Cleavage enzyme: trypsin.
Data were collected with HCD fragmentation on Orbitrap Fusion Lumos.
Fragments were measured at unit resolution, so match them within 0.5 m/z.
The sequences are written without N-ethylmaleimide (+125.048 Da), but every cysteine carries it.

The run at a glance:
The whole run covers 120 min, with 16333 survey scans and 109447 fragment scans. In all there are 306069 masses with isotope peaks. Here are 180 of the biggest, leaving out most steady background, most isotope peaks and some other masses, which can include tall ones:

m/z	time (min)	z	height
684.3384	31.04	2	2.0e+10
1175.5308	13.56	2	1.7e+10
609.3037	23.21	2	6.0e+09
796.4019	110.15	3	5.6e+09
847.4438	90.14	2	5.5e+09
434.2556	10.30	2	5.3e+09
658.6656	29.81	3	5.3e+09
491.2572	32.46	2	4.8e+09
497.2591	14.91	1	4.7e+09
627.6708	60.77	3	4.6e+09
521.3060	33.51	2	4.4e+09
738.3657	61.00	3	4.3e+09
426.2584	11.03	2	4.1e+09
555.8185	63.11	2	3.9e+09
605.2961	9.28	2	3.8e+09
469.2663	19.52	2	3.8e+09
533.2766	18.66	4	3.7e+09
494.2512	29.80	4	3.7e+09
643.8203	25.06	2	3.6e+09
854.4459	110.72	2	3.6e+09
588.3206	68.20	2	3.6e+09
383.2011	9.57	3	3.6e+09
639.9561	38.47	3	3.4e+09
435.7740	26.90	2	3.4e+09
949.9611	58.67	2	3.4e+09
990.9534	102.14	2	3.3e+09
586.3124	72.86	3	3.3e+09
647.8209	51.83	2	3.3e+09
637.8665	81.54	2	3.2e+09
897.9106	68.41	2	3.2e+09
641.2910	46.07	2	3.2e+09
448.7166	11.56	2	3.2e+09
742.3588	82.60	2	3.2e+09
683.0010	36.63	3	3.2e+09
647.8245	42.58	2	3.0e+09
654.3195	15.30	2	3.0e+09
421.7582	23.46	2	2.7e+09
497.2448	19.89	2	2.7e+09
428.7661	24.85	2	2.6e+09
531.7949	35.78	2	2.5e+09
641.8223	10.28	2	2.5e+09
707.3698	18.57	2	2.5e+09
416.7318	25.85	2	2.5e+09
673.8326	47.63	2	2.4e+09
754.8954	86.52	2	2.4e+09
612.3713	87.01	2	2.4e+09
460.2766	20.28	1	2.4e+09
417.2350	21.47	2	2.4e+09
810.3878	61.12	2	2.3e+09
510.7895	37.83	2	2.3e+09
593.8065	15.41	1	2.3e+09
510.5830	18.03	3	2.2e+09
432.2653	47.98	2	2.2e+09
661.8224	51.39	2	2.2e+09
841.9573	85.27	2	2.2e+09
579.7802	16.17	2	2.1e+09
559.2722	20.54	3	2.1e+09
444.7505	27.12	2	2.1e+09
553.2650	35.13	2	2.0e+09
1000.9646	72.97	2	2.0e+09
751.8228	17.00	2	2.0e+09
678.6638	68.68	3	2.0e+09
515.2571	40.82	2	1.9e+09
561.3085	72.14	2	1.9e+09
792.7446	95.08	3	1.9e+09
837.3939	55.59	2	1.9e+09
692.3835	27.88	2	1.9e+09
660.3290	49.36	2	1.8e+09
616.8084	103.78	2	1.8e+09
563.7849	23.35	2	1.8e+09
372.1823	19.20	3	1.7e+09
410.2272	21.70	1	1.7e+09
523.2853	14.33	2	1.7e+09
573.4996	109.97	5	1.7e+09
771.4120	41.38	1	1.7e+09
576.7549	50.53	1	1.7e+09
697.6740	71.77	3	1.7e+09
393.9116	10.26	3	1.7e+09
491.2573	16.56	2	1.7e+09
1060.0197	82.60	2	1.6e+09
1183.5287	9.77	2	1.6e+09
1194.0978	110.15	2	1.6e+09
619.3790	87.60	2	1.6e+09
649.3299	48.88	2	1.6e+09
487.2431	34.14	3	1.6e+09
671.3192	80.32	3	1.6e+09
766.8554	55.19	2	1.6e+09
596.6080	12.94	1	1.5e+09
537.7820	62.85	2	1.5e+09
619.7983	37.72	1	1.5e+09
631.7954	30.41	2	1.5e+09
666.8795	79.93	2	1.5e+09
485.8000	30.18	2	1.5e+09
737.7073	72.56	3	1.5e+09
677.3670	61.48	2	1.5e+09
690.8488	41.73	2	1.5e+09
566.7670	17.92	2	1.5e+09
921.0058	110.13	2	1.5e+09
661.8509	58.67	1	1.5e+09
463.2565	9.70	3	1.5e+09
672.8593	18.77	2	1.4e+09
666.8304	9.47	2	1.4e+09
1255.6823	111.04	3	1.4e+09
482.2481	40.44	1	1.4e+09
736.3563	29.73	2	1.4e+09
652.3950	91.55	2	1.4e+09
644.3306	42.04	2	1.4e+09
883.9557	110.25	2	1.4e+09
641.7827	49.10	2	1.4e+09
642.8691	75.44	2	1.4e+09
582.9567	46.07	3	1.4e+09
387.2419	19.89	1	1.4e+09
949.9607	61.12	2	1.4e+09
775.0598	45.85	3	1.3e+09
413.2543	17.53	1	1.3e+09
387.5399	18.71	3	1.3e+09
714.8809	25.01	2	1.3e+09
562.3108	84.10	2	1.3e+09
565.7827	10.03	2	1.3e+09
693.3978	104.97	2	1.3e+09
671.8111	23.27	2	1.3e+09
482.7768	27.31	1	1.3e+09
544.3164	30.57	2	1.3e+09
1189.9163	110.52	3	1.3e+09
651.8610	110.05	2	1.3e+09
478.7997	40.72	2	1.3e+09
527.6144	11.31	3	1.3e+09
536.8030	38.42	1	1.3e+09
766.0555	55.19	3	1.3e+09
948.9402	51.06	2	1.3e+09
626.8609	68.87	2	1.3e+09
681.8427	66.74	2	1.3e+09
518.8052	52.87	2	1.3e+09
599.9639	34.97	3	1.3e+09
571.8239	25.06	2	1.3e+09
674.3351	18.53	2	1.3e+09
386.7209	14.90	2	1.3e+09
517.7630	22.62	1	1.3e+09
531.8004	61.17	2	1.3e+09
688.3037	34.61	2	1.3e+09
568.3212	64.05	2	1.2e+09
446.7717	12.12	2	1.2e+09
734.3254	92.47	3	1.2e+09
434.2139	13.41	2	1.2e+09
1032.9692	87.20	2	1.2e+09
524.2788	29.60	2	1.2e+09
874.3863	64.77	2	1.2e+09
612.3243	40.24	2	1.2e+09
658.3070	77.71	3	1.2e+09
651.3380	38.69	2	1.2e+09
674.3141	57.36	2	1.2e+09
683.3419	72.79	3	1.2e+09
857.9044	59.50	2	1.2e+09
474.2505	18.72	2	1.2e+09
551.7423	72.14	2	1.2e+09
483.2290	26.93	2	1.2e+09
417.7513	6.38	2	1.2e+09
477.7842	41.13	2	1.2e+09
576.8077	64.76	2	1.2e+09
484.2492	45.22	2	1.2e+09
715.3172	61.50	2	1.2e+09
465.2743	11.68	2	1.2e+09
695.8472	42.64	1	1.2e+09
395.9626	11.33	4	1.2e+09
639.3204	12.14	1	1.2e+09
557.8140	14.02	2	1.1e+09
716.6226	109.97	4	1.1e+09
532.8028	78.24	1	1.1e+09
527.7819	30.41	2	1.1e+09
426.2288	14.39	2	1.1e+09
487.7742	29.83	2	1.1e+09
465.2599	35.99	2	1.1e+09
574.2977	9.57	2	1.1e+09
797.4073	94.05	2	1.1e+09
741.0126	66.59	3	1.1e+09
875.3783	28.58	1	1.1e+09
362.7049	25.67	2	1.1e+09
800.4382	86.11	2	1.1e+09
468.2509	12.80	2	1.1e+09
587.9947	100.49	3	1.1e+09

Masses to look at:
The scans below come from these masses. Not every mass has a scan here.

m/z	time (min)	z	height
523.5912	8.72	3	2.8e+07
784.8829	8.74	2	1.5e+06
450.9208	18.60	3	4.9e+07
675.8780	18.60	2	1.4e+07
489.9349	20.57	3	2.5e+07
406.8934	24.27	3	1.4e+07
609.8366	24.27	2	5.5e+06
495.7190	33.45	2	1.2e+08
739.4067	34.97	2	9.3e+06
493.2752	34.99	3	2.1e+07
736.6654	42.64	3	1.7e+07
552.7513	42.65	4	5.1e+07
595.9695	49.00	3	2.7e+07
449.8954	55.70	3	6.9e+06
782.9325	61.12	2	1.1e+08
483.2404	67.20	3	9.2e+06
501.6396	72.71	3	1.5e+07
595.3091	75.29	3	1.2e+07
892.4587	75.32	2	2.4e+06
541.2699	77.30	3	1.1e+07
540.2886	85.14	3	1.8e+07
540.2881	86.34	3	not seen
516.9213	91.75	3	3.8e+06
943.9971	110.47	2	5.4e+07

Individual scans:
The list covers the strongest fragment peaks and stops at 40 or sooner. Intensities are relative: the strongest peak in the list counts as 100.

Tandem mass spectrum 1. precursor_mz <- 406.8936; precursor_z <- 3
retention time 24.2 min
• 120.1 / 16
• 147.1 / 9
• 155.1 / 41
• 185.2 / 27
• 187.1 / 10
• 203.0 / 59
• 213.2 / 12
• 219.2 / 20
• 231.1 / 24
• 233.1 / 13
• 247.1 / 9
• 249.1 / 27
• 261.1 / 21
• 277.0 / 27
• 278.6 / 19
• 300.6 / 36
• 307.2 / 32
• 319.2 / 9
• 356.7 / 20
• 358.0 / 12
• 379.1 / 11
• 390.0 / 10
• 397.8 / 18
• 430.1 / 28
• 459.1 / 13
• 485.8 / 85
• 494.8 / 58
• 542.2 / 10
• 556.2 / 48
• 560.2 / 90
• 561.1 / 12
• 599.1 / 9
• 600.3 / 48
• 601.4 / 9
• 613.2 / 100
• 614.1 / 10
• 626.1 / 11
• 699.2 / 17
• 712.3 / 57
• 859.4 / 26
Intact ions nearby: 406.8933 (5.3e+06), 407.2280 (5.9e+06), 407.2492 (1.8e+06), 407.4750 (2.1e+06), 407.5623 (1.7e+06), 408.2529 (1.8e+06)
Fragment ions: 147.1: y1, 556.2: y5, 278.6: y5(2+), 613.2: y6, 307.2: y6(2+), 712.3: y7, 356.7: y7(2+), 859.4: y8, 430.1: y8(2+), 494.8: y9(2+), 560.2: y10(2+), 231.1: b2, 203.0: a2, 459.1: y4 or b9(2+), 120.1: Imm-F, 614.1: y6 M+1
Top hit: VMEFVGPGVRK
Probability correct: 0.99

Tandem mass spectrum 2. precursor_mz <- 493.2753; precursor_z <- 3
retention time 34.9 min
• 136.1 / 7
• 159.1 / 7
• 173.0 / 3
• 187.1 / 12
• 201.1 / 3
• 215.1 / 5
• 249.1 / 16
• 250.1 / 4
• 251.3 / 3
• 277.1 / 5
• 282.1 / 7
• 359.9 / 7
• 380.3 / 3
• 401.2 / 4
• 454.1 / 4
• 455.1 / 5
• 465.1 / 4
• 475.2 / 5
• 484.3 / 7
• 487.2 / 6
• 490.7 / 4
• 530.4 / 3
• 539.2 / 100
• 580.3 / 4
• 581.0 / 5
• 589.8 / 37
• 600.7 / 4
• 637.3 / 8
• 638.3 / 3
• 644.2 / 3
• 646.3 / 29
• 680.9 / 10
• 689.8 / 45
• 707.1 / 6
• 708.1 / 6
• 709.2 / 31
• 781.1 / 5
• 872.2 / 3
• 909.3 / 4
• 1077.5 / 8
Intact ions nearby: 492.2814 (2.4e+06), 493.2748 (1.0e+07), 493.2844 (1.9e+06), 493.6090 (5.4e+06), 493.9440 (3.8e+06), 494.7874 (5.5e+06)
Fragment ions: 644.2: y5, 909.3: y8, 455.1: y8(2+), 490.7: y9(2+), 1077.5: y10, 589.8: y11(2+), 646.3: y12(2+), 689.8: y13(2+), 187.1: b2, 401.2: b4, 637.3: y12-H2O(2+), 680.9: y13-H2O(2+), 282.1: b3-H2O, 159.1: a2, 539.2: y10(2+) or b11(2+)
Top hit: VSLTPAGAHELVQR
Probability correct: 0.99

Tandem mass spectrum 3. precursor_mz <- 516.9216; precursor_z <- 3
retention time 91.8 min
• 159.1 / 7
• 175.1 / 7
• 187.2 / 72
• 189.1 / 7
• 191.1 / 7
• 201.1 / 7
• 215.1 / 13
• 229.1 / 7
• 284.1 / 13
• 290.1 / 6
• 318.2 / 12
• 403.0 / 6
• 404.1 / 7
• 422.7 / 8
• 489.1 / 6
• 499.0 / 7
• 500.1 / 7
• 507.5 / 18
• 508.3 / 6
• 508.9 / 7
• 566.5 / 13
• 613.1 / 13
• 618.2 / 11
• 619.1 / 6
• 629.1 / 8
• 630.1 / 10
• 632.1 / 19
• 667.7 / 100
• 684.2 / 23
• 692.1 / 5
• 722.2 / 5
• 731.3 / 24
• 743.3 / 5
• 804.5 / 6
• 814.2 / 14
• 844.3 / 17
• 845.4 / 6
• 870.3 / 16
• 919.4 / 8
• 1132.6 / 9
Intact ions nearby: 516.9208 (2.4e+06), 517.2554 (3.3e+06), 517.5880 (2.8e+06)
Fragment ions: 284.1: y2, 613.1: y5, 684.2: y6, 870.3: y7, 1132.6: y9, 566.5: y9(2+), 632.1: y10(2+), 667.7: y11(2+), 215.1: b2, 500.1: y8-H2O(2+), 187.2: a2, 159.1: Imm-W
Top hit: TIAMDFWASLEHK
Probability correct: 0.99

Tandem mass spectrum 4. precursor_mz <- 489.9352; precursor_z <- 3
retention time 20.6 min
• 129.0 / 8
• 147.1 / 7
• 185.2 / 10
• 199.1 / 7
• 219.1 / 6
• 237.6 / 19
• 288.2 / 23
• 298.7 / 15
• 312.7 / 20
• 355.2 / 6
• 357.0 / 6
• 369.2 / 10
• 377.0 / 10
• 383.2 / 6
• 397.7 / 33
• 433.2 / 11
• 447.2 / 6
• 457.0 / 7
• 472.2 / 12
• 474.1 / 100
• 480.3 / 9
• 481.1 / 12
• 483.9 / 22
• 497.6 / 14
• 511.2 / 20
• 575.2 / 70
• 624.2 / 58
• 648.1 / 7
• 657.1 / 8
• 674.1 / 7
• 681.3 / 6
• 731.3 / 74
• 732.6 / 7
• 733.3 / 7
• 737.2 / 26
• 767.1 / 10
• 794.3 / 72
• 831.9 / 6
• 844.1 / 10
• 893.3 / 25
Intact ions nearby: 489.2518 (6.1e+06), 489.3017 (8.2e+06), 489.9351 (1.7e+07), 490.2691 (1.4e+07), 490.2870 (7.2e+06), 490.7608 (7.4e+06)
Fragment ions: 377.0: y3, 474.1: y4, 237.6: y4(2+), 575.2: y5, 288.2: y5(2+), 674.1: y6, 731.3: y7, 844.1: y8, 511.2: b4, 624.2: b5, 312.7: b5(2+), 737.2: b6, 369.2: b6(2+), 794.3: b7, 397.7: b7(2+), 893.3: b8, 447.2: b8(2+), 497.6: b9(2+), 457.0: y4-NH3, 657.1: y6-NH3, 357.0: y7-H2O(2+), 483.9: precursor-H2O(3+)
Top hit: PRQEILGVTPSDR
Probability correct: 0.99

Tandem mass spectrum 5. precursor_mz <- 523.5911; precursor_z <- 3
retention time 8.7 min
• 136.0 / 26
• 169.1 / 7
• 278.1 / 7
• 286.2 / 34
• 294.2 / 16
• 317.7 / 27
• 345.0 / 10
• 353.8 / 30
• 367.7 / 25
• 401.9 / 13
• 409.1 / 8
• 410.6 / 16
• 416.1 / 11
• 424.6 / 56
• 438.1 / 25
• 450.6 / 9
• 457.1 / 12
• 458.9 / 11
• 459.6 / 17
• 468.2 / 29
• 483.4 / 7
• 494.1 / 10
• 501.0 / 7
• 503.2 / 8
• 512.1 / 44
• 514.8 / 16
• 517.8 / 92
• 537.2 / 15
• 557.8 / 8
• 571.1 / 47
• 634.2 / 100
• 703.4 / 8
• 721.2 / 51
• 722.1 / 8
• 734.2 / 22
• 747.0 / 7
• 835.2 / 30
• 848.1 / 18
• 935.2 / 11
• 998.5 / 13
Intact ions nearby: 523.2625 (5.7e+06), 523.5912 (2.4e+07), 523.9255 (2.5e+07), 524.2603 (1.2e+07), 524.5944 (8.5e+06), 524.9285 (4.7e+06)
Fragment ions: 438.1: y3, 537.2: y4, 634.2: y5, 317.7: y5(2+), 721.2: y6, 835.2: y7, 998.5: y8, 457.1: b3, 571.1: b4, 286.2: b4(2+), 734.2: b5, 367.7: b5(2+), 848.1: b6, 424.6: b6(2+), 935.2: b7, 468.2: b7(2+), 345.0: b8(3+), 409.1: y7-H2O(2+), 416.1: b6-NH3(2+) or b6-H2O(2+), 459.6: b7-NH3(2+) or b7-H2O(2+), 517.8: precursor-H2O(3+), 136.0: Imm-Y, 722.1: y6 M+1
Top hit: RHYNYNSPVYQK
Probability correct: 0.99

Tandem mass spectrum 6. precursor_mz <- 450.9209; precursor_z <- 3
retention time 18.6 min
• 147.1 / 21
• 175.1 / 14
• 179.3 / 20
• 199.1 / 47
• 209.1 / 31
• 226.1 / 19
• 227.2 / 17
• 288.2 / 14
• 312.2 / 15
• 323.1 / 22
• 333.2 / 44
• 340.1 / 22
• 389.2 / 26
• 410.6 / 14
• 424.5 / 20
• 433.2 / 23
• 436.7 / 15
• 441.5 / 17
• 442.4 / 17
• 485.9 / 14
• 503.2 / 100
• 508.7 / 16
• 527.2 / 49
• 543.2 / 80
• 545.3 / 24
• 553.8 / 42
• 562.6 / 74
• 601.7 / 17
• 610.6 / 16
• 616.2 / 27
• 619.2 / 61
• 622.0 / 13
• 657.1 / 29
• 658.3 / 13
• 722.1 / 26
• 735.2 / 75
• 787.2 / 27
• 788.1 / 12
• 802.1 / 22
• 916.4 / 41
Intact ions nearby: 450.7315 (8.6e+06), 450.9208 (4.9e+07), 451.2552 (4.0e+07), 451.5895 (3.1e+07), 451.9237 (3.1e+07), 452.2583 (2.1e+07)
Fragment ions: 175.1: y1, 288.2: y2, 389.2: y3, 503.2: y4, 616.2: y5, 916.4: y8, 527.2: y9(2+), 562.6: y10(2+), 619.2: y11(2+), 735.2: b7, 424.5: b8(2+), 199.1: a2
Top hit: LLAHNGEINTIR
Probability correct: 0.99

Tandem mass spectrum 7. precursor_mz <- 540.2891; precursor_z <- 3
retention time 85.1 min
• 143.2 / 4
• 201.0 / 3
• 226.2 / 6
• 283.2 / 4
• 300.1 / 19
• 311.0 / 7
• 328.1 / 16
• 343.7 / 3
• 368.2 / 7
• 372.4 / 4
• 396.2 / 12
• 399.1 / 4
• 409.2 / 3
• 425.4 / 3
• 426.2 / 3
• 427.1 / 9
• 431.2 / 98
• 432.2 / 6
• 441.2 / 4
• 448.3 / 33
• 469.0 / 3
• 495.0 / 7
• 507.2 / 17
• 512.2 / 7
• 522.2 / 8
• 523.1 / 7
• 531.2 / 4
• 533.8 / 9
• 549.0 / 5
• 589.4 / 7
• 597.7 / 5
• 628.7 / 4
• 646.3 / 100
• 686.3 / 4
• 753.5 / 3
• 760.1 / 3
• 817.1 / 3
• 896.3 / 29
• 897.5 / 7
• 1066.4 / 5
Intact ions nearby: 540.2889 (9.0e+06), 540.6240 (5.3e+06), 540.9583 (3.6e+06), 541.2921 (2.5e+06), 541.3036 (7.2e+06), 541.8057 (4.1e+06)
Fragment ions: 549.0: y4, 686.3: y5, 343.7: y5(2+), 896.3: y7, 448.3: y7(2+), 1066.4: y9, 533.8: y9(2+), 597.7: y10(2+), 646.3: y11(2+), 431.2: y11(3+), 507.2: y12(3+), 328.1: b2, 531.2: y4-H2O, 300.1: a2, 897.5: y7 M+1
Top hit: VCPQGIPLHLFNR
Probability correct: 0.99

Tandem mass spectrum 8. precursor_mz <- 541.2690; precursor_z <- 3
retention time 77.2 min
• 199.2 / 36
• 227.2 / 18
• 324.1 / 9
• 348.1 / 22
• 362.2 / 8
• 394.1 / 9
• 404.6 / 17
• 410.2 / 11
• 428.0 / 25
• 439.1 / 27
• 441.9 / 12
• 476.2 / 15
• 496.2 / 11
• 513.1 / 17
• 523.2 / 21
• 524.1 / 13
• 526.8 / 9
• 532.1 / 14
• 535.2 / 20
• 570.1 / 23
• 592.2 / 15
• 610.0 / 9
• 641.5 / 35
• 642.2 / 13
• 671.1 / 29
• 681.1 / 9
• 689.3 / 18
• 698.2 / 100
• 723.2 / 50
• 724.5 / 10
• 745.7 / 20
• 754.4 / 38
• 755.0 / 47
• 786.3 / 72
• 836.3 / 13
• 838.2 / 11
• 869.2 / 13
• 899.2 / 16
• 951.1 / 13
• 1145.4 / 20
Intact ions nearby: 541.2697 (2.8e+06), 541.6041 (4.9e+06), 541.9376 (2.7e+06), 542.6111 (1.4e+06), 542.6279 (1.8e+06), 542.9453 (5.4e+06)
Fragment ions: 439.1: y3, 570.1: y4, 671.1: y5, 786.3: y6, 394.1: y6(2+), 899.2: y7, 1145.4: y9, 641.5: y10(2+), 698.2: y11(2+), 755.0: y12(2+), 227.2: b2, 723.2: b6, 362.2: b6(2+), 836.3: b7, 476.2: b8(2+), 526.8: b9(2+), 689.3: y11-H2O(2+), 745.7: y12-H2O(2+), 592.2: b5 or b10(2+), 535.2: precursor-H2O(3+)
Top hit: ILIHDMLDTMYEK
Probability correct: 0.99

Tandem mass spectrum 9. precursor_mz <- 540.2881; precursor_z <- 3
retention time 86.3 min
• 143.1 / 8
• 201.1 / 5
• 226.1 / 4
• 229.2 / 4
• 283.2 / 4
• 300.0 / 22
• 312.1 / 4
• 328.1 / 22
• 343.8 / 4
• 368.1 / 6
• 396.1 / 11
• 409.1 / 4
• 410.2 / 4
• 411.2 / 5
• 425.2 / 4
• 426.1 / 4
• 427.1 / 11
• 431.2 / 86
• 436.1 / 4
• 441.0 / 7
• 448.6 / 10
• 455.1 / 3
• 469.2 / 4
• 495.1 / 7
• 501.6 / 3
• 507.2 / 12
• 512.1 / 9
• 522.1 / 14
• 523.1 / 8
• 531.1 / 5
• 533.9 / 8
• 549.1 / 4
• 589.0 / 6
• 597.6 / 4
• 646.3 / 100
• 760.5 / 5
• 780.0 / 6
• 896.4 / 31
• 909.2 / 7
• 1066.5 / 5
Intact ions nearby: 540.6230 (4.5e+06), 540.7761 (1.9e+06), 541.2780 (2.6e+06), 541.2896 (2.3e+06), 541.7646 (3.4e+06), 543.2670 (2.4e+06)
Same precursor as scan 7. The peaks in common include that scan's y5(2+), y7, y7(2+), y9, y9(2+), y11(2+), y11(3+) and y12(3+).
Fragment ions: 436.1: y3, 549.1: y4, 343.8: y5(2+), 896.4: y7, 448.6: y7(2+), 1066.5: y9, 533.9: y9(2+), 646.3: y11(2+), 431.2: y11(3+), 760.5: y12(2+), 507.2: y12(3+), 328.1: b2, 425.2: b3, 300.0: a2
Top hit: VCPQGIPLHLFNR
Probability correct: 0.99

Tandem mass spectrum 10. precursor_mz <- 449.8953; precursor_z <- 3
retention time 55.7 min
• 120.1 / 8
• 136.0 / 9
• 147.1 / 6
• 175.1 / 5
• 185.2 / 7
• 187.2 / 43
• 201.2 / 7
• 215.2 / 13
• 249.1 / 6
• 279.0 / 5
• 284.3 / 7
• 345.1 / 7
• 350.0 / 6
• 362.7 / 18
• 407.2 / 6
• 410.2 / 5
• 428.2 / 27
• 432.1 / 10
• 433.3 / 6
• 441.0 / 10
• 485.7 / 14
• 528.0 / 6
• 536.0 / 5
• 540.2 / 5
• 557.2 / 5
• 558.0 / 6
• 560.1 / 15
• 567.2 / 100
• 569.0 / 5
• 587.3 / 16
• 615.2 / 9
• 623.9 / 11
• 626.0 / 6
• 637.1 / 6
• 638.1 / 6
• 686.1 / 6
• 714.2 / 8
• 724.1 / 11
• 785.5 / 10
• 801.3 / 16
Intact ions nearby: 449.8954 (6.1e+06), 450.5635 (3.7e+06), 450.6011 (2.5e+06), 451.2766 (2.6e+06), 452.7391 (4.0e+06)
Fragment ions: 175.1: y1, 345.1: y3, 724.1: y6, 362.7: y6(2+), 428.2: y7(2+), 485.7: y8(2+), 567.2: y9(2+), 623.9: y10(2+), 215.2: b2, 187.2: a2, 587.3: y5 or b10(2+), 615.2: y10-NH3(2+) or y10-H2O(2+), 136.0: Imm-Y
Top hit: TLYDMHELGIR
Probability correct: 0.99

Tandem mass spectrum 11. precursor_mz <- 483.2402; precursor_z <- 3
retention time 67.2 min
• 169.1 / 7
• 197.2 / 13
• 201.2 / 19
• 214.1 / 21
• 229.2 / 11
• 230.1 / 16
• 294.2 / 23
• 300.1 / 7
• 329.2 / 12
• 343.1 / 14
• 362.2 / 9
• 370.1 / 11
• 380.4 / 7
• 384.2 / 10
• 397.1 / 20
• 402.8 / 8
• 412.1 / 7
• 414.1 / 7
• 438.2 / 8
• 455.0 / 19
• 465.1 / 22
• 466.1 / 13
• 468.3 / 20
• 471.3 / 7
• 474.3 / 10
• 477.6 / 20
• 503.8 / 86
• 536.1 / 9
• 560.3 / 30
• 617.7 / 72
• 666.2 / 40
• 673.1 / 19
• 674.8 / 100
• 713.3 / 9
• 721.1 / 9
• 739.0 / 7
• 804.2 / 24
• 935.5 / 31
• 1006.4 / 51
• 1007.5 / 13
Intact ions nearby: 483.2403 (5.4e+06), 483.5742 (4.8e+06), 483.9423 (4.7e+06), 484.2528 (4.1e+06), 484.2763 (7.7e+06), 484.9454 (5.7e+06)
Fragment ions: 294.2: y2, 402.8: y6(2+), 935.5: y7, 468.3: y7(2+), 1006.4: y8, 503.8: y8(2+), 560.3: y9(2+), 617.7: y10(2+), 412.1: y10(3+), 674.8: y11(2+), 214.1: b2, 329.2: b3, 197.2: b2-NH3, 477.6: precursor-H2O(3+), 1007.5: y8 M+1
Top hit: VNDIAMMHLEFK
Probability correct: 0.99

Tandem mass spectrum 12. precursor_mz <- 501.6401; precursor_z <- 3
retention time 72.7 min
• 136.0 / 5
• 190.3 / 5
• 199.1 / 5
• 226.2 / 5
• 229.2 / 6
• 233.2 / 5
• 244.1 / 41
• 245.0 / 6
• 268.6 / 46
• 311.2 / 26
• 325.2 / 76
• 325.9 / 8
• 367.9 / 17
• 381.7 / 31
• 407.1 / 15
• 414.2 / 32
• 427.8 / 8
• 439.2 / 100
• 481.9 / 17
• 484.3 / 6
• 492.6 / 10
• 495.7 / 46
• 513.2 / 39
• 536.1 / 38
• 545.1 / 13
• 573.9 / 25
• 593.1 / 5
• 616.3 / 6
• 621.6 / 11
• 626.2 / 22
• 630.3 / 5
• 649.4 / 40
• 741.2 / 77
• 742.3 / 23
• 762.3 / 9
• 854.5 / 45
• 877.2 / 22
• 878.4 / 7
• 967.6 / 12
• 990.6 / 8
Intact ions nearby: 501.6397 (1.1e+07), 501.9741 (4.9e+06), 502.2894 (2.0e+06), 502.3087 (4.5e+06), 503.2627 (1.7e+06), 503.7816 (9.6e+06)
Fragment ions: 244.1: y2, 414.2: y4, 513.2: y5, 626.2: y6, 741.2: y7, 854.5: y8, 427.8: y8(2+), 967.6: y9, 484.3: y9(2+), 407.1: b3, 536.1: b4, 268.6: b4(2+), 649.4: b5, 325.2: b5(2+), 762.3: b6, 381.7: b6(2+), 877.2: b7, 439.2: b7(2+), 990.6: b8, 545.1: b9(2+), 573.9: b10(2+), 630.3: b11(2+), 226.2: y2-H2O, 621.6: b11-H2O(2+) or b11-NH3(2+), 742.3: y7 M+1
Top hit: RIHELLDIVGLPK
Probability correct: 0.99

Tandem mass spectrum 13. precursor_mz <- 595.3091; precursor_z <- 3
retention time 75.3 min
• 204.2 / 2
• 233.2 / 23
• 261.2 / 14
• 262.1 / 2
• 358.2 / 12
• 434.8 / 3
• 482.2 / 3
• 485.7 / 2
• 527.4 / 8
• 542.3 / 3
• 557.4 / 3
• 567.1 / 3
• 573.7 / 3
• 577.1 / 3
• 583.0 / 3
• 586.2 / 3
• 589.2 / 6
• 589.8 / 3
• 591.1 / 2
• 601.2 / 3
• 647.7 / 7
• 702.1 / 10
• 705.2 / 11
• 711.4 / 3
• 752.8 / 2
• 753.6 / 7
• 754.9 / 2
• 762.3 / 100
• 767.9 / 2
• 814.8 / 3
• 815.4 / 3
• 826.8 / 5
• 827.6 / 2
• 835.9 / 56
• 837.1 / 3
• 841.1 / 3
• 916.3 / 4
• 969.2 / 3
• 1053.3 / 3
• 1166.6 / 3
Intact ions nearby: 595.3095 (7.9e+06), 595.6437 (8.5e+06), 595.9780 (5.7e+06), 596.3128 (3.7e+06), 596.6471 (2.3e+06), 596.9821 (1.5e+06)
Fragment ions: 204.2: y2, 358.2: y4, 601.2: y6, 702.1: y7, 815.4: y8, 916.3: y9, 1053.3: y10, 835.9: y15(2+), 434.8: b7(2+), 969.2: b8, 586.2: b5-NH3, 233.2: a2, 261.2: y3 or b2, 762.3: y14(2+) or b13(2+)
Top hit: IFNDLQHTITGWPGGK
Probability correct: 0.99

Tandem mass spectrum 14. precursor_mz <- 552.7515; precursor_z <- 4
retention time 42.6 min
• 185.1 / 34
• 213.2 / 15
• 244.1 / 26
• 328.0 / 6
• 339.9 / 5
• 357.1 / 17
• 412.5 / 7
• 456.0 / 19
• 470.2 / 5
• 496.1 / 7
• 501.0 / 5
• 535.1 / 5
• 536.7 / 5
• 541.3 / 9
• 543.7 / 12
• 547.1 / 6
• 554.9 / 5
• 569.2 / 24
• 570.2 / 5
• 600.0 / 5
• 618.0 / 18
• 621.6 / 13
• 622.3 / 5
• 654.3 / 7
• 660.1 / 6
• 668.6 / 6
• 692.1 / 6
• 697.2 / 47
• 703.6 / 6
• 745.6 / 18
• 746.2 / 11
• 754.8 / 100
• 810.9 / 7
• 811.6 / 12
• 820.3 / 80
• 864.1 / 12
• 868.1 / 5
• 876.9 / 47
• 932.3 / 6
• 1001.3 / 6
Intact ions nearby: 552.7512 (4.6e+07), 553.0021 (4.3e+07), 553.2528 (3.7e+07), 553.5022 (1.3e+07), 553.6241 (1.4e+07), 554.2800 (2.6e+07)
Fragment ions: 692.1: y5, 864.1: y7, 1001.3: y8, 536.7: y9(2+), 618.0: y10(2+), 412.5: y10(3+), 668.6: y11(2+), 697.2: y12(2+), 754.8: y13(2+), 820.3: y14(2+), 876.9: y15(2+), 703.6: y18(3+), 213.2: b2, 328.0: b3, 456.0: b4, 569.2: b5, 185.1: a2, 541.3: y14-H2O(3+) or a5, 746.2: y13-NH3(2+) or y13-H2O(2+), 811.6: y14-H2O(2+) or y14-NH3(2+), 570.2: b5 M+1
Top hit: VIDQLMDGTYAHGDHNMYK
Probability correct: 0.99

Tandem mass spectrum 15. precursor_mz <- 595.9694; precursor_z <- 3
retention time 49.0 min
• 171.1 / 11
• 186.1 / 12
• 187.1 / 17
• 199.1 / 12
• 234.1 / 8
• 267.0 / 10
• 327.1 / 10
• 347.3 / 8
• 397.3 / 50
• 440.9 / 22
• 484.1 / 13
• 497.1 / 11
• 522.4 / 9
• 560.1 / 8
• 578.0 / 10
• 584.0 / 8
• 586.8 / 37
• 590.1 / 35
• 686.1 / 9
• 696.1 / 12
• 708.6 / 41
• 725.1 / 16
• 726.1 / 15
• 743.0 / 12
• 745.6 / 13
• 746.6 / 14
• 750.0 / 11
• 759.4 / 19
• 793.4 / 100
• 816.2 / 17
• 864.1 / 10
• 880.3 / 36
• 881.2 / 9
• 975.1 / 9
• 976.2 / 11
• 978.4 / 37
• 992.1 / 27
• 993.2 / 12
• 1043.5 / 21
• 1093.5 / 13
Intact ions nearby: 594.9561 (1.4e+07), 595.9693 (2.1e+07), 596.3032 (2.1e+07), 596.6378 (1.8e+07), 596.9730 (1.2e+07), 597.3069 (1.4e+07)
Fragment ions: 234.1: y2, 347.3: y3, 696.1: y6, 793.4: y7, 397.3: y7(2+), 880.3: y8, 440.9: y8(2+), 1043.5: y9, 522.4: y9(2+), 586.8: y11(2+), 708.6: y14(2+), 759.4: y15(2+), 816.2: y16(2+), 743.0: b9, 497.1: b11(2+), 725.1: b9-H2O, 484.1: y4 or b6, 590.1: precursor-H2O(3+), 881.2: y8 M+1
Top hit: GPNTGGMGAYSPVLHISK
Probability correct: 0.99

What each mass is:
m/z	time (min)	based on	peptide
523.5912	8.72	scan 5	RHYNYNSPVYQK
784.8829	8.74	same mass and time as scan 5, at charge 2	RHYNYNSPVYQK
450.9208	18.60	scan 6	LLAHNGEINTIR
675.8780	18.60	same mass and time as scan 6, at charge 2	LLAHNGEINTIR
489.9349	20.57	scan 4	PRQEILGVTPSDR
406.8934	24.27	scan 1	VMEFVGPGVRK
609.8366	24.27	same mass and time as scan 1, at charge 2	VMEFVGPGVRK
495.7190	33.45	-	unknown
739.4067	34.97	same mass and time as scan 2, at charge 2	VSLTPAGAHELVQR
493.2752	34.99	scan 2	VSLTPAGAHELVQR
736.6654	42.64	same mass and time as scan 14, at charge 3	VIDQLMDGTYAHGDHNMYK
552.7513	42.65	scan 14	VIDQLMDGTYAHGDHNMYK
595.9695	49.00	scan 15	GPNTGGMGAYSPVLHISK
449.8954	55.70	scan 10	TLYDMHELGIR
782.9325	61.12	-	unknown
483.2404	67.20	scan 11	VNDIAMMHLEFK
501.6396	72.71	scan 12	RIHELLDIVGLPK
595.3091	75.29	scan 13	IFNDLQHTITGWPGGK
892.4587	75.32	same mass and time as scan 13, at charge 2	IFNDLQHTITGWPGGK
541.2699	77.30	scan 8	ILIHDMLDTMYEK
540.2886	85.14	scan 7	VCPQGIPLHLFNR
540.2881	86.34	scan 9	VCPQGIPLHLFNR
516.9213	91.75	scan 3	TIAMDFWASLEHK
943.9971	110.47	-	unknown